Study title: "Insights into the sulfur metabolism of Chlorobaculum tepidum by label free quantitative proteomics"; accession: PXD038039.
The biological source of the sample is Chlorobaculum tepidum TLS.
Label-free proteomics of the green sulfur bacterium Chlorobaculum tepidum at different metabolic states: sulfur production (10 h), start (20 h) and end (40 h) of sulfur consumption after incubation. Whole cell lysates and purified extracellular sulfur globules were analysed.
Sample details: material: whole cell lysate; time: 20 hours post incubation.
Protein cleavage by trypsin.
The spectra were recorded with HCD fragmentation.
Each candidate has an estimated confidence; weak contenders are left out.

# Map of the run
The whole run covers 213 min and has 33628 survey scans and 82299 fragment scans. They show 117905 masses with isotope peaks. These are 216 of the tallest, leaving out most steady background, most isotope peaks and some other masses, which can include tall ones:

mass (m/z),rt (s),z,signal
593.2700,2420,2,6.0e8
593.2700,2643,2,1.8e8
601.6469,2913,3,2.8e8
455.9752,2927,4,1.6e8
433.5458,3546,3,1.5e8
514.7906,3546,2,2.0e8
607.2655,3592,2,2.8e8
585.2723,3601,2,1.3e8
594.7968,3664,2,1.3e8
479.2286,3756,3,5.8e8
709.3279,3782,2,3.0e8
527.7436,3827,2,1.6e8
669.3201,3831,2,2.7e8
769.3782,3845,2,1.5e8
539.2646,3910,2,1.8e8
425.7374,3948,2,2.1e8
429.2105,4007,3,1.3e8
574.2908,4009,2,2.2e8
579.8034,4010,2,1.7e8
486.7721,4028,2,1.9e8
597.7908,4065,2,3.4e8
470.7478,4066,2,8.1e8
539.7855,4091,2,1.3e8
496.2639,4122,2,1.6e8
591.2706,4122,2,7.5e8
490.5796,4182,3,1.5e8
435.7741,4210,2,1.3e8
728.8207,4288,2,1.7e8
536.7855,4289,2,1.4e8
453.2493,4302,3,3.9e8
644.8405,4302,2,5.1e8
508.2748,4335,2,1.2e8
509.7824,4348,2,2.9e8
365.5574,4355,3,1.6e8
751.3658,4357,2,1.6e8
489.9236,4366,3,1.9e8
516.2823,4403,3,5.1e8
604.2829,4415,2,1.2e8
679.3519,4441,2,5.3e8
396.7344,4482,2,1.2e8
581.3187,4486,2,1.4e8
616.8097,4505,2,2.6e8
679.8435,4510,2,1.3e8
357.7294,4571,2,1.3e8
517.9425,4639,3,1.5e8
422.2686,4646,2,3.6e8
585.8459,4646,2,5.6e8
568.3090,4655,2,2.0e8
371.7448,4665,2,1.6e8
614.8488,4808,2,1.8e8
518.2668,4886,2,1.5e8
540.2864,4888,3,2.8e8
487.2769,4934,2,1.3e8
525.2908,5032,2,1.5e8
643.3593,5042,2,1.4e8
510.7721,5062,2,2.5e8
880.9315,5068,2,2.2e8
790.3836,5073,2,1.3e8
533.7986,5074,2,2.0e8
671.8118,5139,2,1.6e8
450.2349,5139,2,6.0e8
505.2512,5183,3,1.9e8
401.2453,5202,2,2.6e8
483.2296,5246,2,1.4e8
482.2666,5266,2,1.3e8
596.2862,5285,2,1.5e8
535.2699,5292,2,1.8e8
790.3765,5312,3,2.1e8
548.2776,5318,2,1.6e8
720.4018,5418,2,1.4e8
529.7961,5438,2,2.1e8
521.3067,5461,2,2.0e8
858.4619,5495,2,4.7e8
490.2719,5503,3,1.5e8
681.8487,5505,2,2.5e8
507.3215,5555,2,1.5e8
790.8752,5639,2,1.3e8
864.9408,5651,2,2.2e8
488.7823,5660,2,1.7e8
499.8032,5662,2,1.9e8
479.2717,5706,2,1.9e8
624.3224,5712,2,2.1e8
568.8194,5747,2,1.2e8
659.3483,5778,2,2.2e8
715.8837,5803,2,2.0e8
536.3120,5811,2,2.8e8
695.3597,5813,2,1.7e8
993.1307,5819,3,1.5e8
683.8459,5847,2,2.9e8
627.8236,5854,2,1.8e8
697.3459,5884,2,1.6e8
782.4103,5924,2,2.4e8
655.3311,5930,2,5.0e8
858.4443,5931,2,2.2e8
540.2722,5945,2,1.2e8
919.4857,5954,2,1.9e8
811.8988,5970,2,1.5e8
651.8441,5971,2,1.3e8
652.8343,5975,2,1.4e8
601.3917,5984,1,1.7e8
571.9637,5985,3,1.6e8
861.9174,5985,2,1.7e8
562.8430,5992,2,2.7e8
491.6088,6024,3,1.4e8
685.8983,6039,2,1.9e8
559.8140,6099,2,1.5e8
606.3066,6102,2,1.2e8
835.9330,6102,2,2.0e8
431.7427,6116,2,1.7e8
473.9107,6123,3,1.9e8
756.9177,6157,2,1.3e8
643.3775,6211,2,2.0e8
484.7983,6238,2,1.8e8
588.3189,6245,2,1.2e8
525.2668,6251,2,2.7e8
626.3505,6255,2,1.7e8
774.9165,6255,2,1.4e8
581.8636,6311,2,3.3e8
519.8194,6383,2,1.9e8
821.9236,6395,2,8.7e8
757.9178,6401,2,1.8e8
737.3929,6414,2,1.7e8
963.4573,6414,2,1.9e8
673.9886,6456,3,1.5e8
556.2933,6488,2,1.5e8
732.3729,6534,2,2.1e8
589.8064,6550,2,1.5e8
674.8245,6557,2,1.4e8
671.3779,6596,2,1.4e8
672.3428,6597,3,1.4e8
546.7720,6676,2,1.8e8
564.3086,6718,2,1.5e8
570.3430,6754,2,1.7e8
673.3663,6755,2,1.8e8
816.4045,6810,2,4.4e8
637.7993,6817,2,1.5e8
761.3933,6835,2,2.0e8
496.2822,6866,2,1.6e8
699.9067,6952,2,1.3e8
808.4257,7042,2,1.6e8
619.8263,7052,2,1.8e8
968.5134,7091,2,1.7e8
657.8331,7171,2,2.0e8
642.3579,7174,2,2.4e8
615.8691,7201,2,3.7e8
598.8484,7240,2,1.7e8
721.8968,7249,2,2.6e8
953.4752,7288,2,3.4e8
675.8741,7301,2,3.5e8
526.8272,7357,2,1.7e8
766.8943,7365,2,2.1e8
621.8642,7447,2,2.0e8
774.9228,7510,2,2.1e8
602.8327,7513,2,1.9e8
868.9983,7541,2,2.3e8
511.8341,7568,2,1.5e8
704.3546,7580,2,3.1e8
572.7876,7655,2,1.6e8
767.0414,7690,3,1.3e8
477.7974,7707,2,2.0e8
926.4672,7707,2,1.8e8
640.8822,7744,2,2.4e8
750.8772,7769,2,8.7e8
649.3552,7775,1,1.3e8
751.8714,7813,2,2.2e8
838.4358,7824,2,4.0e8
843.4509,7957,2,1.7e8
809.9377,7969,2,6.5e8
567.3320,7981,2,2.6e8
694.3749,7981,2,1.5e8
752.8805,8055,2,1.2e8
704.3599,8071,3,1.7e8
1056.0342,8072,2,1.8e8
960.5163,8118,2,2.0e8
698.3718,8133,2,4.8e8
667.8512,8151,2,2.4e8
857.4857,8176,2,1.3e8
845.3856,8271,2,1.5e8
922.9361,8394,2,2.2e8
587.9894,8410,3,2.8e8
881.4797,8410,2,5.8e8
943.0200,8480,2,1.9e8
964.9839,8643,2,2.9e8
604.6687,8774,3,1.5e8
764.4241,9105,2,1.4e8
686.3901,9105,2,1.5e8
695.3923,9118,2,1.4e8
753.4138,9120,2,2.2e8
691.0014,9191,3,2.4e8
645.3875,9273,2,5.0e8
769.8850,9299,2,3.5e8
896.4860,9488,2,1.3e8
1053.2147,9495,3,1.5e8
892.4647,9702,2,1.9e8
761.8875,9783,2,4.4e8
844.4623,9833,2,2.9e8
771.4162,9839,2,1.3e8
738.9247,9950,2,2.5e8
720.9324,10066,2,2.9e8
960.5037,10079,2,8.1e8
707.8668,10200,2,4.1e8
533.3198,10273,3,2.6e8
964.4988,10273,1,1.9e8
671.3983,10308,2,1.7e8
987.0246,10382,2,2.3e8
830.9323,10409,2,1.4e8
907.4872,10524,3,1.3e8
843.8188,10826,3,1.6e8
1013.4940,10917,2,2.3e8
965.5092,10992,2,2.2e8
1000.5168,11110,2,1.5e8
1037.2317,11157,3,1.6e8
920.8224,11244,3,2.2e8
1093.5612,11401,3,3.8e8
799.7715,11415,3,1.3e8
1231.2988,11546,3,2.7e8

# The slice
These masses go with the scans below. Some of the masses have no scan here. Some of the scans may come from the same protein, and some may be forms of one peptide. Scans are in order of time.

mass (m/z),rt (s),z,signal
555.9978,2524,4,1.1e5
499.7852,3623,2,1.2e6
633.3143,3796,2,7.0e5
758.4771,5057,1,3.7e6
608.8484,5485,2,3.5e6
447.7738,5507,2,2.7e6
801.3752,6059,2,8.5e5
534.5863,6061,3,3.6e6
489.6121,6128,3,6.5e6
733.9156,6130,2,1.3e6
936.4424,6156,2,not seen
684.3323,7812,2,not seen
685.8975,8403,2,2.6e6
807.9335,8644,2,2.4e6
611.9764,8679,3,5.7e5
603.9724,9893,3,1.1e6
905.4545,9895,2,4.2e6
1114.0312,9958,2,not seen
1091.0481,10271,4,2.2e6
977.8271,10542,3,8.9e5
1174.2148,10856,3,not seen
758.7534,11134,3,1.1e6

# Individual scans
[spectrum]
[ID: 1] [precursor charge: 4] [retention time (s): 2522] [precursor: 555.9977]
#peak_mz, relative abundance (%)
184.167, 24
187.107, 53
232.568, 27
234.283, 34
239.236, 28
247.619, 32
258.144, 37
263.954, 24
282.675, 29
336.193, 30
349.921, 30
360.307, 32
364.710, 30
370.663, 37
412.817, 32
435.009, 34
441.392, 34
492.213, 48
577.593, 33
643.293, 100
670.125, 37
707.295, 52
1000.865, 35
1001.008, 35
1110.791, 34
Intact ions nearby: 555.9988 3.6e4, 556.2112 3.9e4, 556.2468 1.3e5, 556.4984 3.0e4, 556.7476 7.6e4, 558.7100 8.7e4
Peptide call: no confident match

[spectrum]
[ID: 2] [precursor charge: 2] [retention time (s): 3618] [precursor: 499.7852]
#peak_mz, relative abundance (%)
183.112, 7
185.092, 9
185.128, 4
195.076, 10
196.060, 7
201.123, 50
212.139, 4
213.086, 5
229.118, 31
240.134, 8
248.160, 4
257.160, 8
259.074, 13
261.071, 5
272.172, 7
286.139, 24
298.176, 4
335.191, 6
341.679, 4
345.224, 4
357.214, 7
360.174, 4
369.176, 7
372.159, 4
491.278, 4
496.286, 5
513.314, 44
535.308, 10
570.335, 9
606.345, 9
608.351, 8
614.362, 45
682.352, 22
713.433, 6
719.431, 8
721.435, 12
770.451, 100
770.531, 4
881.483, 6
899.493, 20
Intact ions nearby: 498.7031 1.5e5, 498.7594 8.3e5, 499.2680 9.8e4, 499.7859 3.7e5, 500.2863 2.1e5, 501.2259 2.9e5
Peptide call: VEGVTPAAVR (confidence 0.99)
From: UPF0235 protein CT1832 (CT1832, Q8KBF5)
Interpreted peaks: a2 = 201.123 | b2 = 229.118 | internal PAA = 240.134 | y5++ = 257.160 | b3 = 286.139 | internal VTP = 298.176 | y3 = 345.224 | y5-NH3 = 496.286 | y5 = 513.314 | y6 = 614.362 | y7 = 713.433 | y8 = 770.451 | y9-H2O = 881.483 | y9 = 899.493
Probable second peptide in the scan: EM(+15.99)LASLSTK (2+, m/z 498.26): y2 = 248.160 | y3 = 335.191 | y5 = 535.308 | y6 = 606.345 | y7 = 719.431

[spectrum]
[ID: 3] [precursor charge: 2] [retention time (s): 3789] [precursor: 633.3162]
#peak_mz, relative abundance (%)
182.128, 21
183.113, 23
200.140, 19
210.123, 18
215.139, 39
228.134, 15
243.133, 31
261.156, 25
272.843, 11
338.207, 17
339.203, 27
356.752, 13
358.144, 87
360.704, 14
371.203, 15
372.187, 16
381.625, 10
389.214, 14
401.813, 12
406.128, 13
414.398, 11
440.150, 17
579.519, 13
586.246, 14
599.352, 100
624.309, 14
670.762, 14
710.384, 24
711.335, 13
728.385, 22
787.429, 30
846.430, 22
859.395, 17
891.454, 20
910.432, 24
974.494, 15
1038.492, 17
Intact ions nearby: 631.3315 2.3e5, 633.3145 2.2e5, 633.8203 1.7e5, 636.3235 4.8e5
Peptide call: QVM(+15.99)YEPLQNK (confidence 0.99)
From: CARDB domain-containing protein (CT0686, Q8KEK2)
Interpreted peaks: a2 = 200.140 | b2-H2O = 210.123 | b2 = 228.134 | y2 = 261.156 | internal PLQ = 339.203 | b3-NH3 = 358.144 | y3-H2O = 371.203 | y3-NH3 = 372.187 | y3 = 389.214 | internal M(+15.99)YE = 440.150 | y5 = 599.352 | precursor-H2O++ = 624.309 | y6-H2O = 710.384 | b7-H2O = 859.395 | y7 = 891.454 | y8-CH4SO = 974.494 | y8 = 1038.492

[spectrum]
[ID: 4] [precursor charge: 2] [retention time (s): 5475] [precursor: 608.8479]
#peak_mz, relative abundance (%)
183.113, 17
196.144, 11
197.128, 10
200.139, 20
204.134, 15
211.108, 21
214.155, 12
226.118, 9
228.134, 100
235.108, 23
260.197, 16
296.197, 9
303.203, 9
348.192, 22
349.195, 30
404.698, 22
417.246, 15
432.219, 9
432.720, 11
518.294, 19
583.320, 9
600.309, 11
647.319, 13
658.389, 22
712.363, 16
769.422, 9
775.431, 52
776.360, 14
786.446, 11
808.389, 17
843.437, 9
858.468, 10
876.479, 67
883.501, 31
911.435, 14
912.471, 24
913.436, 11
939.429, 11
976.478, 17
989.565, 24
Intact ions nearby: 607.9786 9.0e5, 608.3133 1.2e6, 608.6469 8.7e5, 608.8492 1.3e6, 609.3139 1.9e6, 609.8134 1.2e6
Peptide call: LNITGTVTNVGK (confidence 0.99)
From: CARDB domain-containing protein (CT0686, Q8KEK2)
Interpreted peaks: a2 = 200.139 | y2 = 204.134 | b2-NH3 = 211.108 | b2 = 228.134 | y3 = 303.203 | y4 = 417.246 | y5 = 518.294 | y8 = 775.431 | y9-H2O = 858.468 | y9 = 876.479 | y10 = 989.565

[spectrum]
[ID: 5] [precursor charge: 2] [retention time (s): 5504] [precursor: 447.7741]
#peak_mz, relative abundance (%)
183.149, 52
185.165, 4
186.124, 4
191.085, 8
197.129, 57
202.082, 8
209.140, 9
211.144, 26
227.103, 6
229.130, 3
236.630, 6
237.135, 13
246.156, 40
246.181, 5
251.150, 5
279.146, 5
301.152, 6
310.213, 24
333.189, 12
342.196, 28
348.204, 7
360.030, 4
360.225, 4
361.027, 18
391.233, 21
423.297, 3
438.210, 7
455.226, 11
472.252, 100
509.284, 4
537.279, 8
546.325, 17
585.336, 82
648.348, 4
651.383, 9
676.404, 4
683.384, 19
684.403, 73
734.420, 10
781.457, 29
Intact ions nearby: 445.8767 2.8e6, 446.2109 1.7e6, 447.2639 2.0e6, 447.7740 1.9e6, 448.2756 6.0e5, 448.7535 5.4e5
Peptide call: LPVLPEAR (confidence 0.99)
From: Thiamine-monophosphate kinase (thiL, Q8KFX1)
Interpreted peaks: a2 = 183.149 | internal PV = 197.129 | b2 = 211.144 | internal PE = 227.103 | y2-NH3 = 229.130 | y4++ = 236.630 | y2 = 246.156 | b3 = 310.213 | y7++ = 391.233 | b4 = 423.297 | y4-NH3 = 455.226 | y4 = 472.252 | y5 = 585.336 | y6 = 684.403 | y7 = 781.457

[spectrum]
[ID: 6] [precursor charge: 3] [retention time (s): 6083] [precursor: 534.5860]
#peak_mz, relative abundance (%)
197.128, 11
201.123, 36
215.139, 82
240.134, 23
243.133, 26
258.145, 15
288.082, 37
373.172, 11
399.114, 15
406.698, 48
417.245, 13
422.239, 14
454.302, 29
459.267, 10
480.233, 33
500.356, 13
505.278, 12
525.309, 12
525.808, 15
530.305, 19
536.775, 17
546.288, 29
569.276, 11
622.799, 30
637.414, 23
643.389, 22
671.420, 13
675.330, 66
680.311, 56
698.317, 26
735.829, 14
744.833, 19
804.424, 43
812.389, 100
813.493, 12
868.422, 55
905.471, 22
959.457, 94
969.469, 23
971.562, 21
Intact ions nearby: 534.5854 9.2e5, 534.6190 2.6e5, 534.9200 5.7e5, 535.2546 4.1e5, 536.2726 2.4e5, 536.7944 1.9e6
Peptide call: LEDGDIFHEEIER (confidence 0.99)
From: PPC domain-containing protein (CT0707, Q8KEI2)
Interpreted peaks: a2 = 215.139 | b2 = 243.133 | internal DGD = 288.082 | y6++ = 406.698 | y3 = 417.245 | y7++ = 480.233 | y8++ = 536.775 | y4 = 546.288 | y10++ = 622.799 | y5 = 675.330 | y11++ = 680.311 | y12-H2O++ = 735.829 | y12++ = 744.833 | y6 = 812.389 | y7 = 959.457

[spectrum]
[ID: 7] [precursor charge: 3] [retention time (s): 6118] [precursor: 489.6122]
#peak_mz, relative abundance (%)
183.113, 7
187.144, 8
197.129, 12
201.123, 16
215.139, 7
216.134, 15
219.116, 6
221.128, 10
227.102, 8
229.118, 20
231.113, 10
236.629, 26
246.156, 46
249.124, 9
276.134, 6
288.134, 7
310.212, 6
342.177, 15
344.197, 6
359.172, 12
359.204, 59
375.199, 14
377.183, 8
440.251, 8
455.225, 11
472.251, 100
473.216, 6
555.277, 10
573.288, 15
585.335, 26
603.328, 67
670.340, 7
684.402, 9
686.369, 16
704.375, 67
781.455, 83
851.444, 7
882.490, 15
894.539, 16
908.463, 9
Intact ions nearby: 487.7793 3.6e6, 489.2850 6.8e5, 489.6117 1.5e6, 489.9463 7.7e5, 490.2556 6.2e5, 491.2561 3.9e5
Against scan 5, the neutral mass is about 572.28 Da heavier. The peaks in common include that scan's y2, y4, y4++, y5, y6 and y7. Shifted by that mass: scan 5's b3 to 882.490 (b8 here).
Peptide call: IDESKLPVLPEAR (confidence 0.99)
From: Thiamine-monophosphate kinase (thiL, Q8KFX1)
Interpreted peaks: internal PV = 197.129 | a2 = 201.123 | internal SK = 216.134 | internal PE = 227.102 | b2 = 229.118 | y4++ = 236.629 | y2 = 246.156 | internal LPV = 310.212 | y3 = 375.199 | y4-NH3 = 455.225 | y4 = 472.251 | b5-H2O = 555.277 | b5 = 573.288 | y5 = 585.335 | y6 = 684.402 | b6 = 686.369 | y7 = 781.455 | b8 = 882.490 | y8 = 894.539

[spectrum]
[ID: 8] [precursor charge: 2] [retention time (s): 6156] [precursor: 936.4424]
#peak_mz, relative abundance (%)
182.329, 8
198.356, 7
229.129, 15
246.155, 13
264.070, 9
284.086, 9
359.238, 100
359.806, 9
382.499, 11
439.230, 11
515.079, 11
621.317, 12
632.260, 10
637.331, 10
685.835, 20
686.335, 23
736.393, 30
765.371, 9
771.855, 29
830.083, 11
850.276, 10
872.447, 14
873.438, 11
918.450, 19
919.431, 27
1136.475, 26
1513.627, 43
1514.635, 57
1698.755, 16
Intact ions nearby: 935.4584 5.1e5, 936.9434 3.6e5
Peptide call: ISEGDEAYRDVYDIAR (confidence 0.90)
From: AMP nucleosidase (CT0458, Q8KF73)
Interpreted peaks: y2-NH3 = 229.129 | y2 = 246.155 | y3 = 359.238 | y10++ = 621.317 | y5 = 637.331 | y11++ = 685.835 | y11++ isotope = 686.335 | y6 = 736.393 | y13++ = 771.855 | b10 = 1136.475 | b13 = 1513.627 | b13 isotope = 1514.635

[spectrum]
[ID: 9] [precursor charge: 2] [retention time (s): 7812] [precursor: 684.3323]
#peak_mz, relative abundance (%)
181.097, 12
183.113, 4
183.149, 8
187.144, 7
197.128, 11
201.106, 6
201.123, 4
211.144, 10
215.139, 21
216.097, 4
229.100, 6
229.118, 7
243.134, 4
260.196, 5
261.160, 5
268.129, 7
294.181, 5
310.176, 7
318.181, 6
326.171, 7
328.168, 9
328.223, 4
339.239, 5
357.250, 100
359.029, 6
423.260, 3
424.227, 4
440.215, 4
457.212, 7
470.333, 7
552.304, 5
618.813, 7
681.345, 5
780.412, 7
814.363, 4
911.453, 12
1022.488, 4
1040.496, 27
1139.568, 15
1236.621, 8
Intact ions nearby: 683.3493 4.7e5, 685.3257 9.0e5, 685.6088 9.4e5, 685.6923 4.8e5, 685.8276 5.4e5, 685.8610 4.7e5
Peptide call: MPVEMVEELYK (confidence 0.99)
From: Thiamine-monophosphate kinase (thiL, Q8KFX1)
Interpreted peaks: a2 = 201.106 | b2 = 229.100 | y2 = 310.176 | internal PVE = 326.171 | b3 = 328.168 | y3 = 423.260 | b4 = 457.212 | y4 = 552.304 | y10++ = 618.813 | y5 = 681.345 | y6 = 780.412 | y7 = 911.453 | y8-H2O = 1022.488 | y8 = 1040.496 | y9 = 1139.568 | y10 = 1236.621

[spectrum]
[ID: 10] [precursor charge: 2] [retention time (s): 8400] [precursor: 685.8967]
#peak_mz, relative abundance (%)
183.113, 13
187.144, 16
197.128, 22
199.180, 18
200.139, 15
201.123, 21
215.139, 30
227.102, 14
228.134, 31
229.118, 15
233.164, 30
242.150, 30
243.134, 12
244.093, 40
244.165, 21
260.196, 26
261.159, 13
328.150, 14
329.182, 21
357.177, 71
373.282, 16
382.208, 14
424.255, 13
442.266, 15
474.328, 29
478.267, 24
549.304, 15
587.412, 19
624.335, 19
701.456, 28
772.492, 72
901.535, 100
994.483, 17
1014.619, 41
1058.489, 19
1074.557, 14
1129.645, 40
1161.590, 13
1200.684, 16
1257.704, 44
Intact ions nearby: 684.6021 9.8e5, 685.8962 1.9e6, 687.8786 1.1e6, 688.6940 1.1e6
Peptide call: LGADLEANLTLIK (confidence 0.99)
From: CARDB domain-containing protein (CT0686, Q8KEK2)
Interpreted peaks: internal LT-CO = 187.144 | internal LT-H2O = 197.128 | internal NL-CO = 200.139 | internal DL-CO = 201.123 | internal LT = 215.139 | internal NL = 228.134 | internal DL = 229.118 | b3 = 242.150 | internal LE = 243.134 | internal GAD = 244.093 | y2 = 260.196 | a4 = 329.182 | b4 = 357.177 | y3 = 373.282 | y8-H2O++ = 442.266 | y4 = 474.328 | y5 = 587.412 | y6 = 701.456 | y7 = 772.492 | y8 = 901.535 | y9 = 1014.619 | y10 = 1129.645 | y11 = 1200.684 | y12 = 1257.704

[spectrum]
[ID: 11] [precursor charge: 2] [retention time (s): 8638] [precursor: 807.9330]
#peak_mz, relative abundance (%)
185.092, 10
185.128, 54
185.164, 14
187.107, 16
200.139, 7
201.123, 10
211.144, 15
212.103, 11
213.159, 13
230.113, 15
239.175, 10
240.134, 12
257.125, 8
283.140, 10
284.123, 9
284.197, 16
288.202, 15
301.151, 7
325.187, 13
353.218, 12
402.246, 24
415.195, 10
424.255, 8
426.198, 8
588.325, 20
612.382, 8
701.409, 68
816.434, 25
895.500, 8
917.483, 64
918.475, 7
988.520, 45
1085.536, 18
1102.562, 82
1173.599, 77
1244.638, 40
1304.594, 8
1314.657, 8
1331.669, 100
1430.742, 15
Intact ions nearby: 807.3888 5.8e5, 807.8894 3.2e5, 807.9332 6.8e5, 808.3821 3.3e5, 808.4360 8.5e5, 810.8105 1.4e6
Peptide call: ALVSAANATDLWNLR (confidence 0.99)
From: Mechanosensitive ion channel MscS domain-containing protein (CT1897, Q8KB92)
Interpreted peaks: b2 = 185.128 | internal LV-CO = 185.164 | internal VS = 187.107 | internal SAA-H2O = 212.103 | internal LV = 213.159 | internal SAA = 230.113 | internal AAN = 257.125 | b3 = 284.197 | y2 = 288.202 | b4-H2O = 353.218 | y3 = 402.246 | internal DLW = 415.195 | b5-H2O = 424.255 | y4 = 588.325 | y5 = 701.409 | y6 = 816.434 | y7 = 917.483 | y8 = 988.520 | y9-NH3 = 1085.536 | y9 = 1102.562 | y10 = 1173.599 | y11 = 1244.638 | y12 = 1331.669 | y13 = 1430.742

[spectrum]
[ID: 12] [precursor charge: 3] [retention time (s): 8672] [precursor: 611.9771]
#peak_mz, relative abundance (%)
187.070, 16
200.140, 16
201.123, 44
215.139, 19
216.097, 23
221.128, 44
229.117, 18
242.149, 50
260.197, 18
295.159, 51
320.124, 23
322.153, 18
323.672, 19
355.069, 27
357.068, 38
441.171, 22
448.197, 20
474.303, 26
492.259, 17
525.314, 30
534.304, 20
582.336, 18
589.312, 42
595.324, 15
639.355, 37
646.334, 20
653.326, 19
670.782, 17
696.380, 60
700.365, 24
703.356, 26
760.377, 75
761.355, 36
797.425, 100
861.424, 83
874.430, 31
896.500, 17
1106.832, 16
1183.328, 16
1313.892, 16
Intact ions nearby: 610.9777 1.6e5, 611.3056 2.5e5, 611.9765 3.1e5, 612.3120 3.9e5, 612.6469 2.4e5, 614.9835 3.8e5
Peptide call: GLAAEGFDIVTGGGPGLM(+15.99)R (confidence 0.99)
From: AMP nucleosidase (CT0458, Q8KF73)
Interpreted peaks: internal TGG = 216.097 | b3 = 242.149 | y5++ = 295.159 | internal GFD = 320.124 | y2 = 322.153 | y6++ = 323.672 | y4 = 492.259 | y5-CH4SO = 525.314 | y6-CH4SO = 582.336 | y5 = 589.312 | y7-CH4SO = 639.355 | y6 = 646.334 | y8-CH4SO = 696.380 | y7 = 703.356 | y8 = 760.377 | y9-CH4SO = 797.425 | y9 = 861.424 | b9 = 874.430 | y10-CH4SO = 896.500

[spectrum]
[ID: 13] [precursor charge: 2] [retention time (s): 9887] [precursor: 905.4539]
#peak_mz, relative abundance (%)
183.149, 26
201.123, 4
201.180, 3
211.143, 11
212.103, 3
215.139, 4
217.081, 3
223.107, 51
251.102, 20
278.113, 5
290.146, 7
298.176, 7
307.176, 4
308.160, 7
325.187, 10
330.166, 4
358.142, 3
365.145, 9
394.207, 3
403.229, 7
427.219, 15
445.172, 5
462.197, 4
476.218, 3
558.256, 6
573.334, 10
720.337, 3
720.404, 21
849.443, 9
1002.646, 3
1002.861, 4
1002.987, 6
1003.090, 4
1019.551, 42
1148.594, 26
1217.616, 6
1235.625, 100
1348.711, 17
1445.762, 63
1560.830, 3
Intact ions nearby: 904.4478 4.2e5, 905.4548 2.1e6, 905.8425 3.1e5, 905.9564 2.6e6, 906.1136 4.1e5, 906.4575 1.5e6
Peptide call: SYNPISEIGEFGLIDR (confidence 0.99)
From: Thiamine-monophosphate kinase (thiL, Q8KFX1)
Interpreted peaks: internal PI-CO = 183.149 | internal IS = 201.123 | internal PI = 211.143 | internal NP = 212.103 | internal SE = 217.081 | a2 = 223.107 | b2 = 251.102 | internal YN = 278.113 | y2 = 290.146 | internal PIS = 298.176 | internal NPI = 325.187 | internal ISE = 330.166 | b3 = 365.145 | y3 = 403.229 | internal PISE = 427.219 | b4-NH3 = 445.172 | b4 = 462.197 | b5-NH3 = 558.256 | y5 = 573.334 | y6 = 720.404 | y7 = 849.443 | y9 = 1019.551 | y10 = 1148.594 | y11-H2O = 1217.616 | y11 = 1235.625 | y12 = 1348.711 | y13 = 1445.762

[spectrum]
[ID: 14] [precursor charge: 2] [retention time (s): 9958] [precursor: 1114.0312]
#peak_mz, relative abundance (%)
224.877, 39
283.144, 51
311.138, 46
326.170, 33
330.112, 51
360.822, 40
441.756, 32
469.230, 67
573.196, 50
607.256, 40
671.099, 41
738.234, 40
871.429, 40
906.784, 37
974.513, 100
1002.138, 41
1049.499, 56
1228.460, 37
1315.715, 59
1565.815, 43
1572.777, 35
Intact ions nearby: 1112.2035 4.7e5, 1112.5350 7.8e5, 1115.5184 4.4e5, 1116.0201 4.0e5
Peptide call: unidentified

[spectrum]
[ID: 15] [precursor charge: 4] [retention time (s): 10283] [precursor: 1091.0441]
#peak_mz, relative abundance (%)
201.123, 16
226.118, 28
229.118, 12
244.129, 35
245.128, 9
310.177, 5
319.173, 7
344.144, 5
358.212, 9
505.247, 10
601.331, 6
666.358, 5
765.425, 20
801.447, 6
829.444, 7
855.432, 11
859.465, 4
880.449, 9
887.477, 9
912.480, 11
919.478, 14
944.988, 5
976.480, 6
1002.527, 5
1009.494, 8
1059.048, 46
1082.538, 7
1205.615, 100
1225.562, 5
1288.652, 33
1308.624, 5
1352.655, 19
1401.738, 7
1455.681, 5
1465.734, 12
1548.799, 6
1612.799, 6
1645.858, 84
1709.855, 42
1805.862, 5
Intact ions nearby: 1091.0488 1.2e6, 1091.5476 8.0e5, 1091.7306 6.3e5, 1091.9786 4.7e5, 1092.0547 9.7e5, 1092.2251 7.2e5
Peptide call: no peptide assigned

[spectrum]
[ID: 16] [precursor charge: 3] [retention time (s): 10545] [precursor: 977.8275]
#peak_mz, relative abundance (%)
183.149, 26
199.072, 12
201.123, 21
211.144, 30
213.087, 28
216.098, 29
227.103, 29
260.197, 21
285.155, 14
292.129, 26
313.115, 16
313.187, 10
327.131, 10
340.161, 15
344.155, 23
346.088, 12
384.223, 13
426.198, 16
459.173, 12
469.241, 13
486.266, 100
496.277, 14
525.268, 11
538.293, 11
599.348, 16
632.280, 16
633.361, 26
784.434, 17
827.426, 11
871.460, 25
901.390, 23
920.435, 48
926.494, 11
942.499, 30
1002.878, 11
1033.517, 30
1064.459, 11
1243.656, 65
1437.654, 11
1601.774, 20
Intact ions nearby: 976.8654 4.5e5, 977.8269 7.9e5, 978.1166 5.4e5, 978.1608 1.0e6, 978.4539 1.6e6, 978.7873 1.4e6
Peptide call: AGDSIVVNAVYQIPDFGGWASANLPGNAK (confidence 0.90)
From: CARDB domain-containing protein (CT0686, Q8KEK2)
Interpreted peaks: y2-NH3 = 201.123 | a3 = 216.098 | internal VNA = 285.155 | b4-H2O = 313.115 | internal VVN = 313.187 | internal PGNA = 340.161 | internal ASAN = 344.155 | internal VVNA = 384.223 | b5-H2O = 426.198 | y5-NH3 = 469.241 | y5 = 486.266 | b6-H2O = 525.268 | y6 = 599.348 | y8 = 784.434 | b9 = 827.426 | y9 = 871.460 | b10 = 926.494 | y10 = 942.499 | y16 = 1601.774

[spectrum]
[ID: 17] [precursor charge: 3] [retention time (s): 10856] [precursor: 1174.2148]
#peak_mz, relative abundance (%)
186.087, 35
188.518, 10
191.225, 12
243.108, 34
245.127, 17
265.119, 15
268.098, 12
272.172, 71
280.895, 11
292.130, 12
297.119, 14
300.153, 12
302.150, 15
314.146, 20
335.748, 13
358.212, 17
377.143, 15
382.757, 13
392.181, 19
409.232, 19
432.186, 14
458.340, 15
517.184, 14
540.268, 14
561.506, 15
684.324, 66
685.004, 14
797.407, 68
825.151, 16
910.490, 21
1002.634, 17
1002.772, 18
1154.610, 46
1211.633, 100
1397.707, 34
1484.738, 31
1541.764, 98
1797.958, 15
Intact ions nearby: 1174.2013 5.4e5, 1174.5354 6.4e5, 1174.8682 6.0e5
Peptide call: no confident match
Part of the spectrum fits: GQGAYM(+15.99)TDVDGNTYLDYVGSWGPFILGSMHPR (3+, m/z 1174.20): b2 = 186.087 | b3 = 243.108 | y2 = 272.172 | b4 = 314.146 | y3 = 409.232 | y4 = 540.268 | y6 = 684.324 | y7 = 797.407 | y8 = 910.490 | y10 = 1154.610 | y11 = 1211.633 | y12 = 1397.707 | y13 = 1484.738 | y14 = 1541.764

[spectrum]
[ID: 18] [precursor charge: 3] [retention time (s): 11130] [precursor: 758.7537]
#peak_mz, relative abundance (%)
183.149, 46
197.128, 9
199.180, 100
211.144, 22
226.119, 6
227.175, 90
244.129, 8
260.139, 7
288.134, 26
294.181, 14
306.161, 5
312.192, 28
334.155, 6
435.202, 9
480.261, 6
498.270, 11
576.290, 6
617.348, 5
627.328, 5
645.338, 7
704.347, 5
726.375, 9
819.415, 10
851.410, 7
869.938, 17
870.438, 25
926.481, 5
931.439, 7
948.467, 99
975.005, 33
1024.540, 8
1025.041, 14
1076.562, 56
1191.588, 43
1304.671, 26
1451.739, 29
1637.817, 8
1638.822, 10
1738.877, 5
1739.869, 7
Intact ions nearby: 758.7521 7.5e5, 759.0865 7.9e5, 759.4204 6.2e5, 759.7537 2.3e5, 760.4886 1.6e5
Peptide call: IIVPITWFIDKPFQNWTR (confidence 0.99)
From: Mechanosensitive ion channel MscS domain-containing protein (CT1897, Q8KB92)
Interpreted peaks: internal PI-CO = 183.149 | internal VP = 197.128 | a2 = 199.180 | internal PI = 211.144 | b2 = 227.175 | internal DK = 244.129 | internal TW-CO = 260.139 | internal TW = 288.134 | internal PIT-H2O = 294.181 | internal WF-CO = 306.161 | internal PIT = 312.192 | internal WF = 334.155 | internal TWF = 435.202 | internal PITW = 498.270 | y4 = 576.290 | internal PITWF = 645.338 | y5 = 704.347 | y11++ = 726.375 | y12++ = 819.415 | y6 = 851.410 | y13++ = 869.938 | y13++ isotope = 870.438 | y14++ = 926.481 | y7-NH3 = 931.439 | y7 = 948.467 | y15++ = 975.005 | y16++ = 1024.540 | y16++ isotope = 1025.041 | y8 = 1076.562 | y9 = 1191.588 | y10 = 1304.671 | y11 = 1451.739 | y12 = 1637.817 | y12 isotope = 1638.822 | y13 = 1738.877 | y13 isotope = 1739.869

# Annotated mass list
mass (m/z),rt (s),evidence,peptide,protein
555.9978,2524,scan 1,unlabelled,-
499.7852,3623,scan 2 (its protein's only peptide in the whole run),VEGVTPAAVR,CT1832 (rests on one peptide)
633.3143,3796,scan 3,QVM(+15.99)YEPLQNK,CARDB domain-containing protein (Q8KEK2)
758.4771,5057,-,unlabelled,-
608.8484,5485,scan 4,LNITGTVTNVGK,CARDB domain-containing protein (Q8KEK2)
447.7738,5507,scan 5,LPVLPEAR,thiL
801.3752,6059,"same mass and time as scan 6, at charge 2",LEDGDIFHEEIER,PPC domain-containing protein (Q8KEI2)
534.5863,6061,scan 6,LEDGDIFHEEIER,PPC domain-containing protein (Q8KEI2)
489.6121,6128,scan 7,IDESKLPVLPEAR,thiL
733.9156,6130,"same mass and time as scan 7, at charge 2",IDESKLPVLPEAR,thiL
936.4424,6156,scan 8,ISEGDEAYRDVYDIAR,AMP nucleosidase (Q8KF73)
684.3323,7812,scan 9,MPVEMVEELYK,thiL
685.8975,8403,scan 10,LGADLEANLTLIK,CARDB domain-containing protein (Q8KEK2)
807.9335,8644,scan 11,ALVSAANATDLWNLR,Mechanosensitive ion channel MscS domain-containing protein (Q8KB92)
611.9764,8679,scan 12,GLAAEGFDIVTGGGPGLM(+15.99)R,AMP nucleosidase (Q8KF73)
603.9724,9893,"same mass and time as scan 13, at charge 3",SYNPISEIGEFGLIDR,thiL
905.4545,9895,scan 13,SYNPISEIGEFGLIDR,thiL
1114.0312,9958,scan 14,unlabelled,-
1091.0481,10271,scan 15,unlabelled,-
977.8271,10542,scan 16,AGDSIVVNAVYQIPDFGGWASANLPGNAK,CARDB domain-containing protein (Q8KEK2)
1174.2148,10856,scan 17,unlabelled,-
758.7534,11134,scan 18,IIVPITWFIDKPFQNWTR,Mechanosensitive ion channel MscS domain-containing protein (Q8KB92)

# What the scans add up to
- Scans 3, 4, 10 and 16: 4 peptides of CARDB domain-containing protein (CT0686, Q8KEK2). These scans cover residues 28-37, 50-62, 68-79 and 121-149 of its 188 residues.
- Scans 5, 7, 9 and 13: 4 peptides of Thiamine-monophosphate kinase (thiL, Q8KFX1). These scans cover residues 2-17, 106-116 and 266-278 of its 356 residues.
- Scans 8 and 12: 2 peptides of AMP nucleosidase (CT0458, Q8KF73). These scans cover residues 15-49 of its 209 residues.
- Scans 11 and 18: 2 peptides of Mechanosensitive ion channel MscS domain-containing protein (CT1897, Q8KB92). These scans cover residues 230-247 and 304-318 of its 347 residues.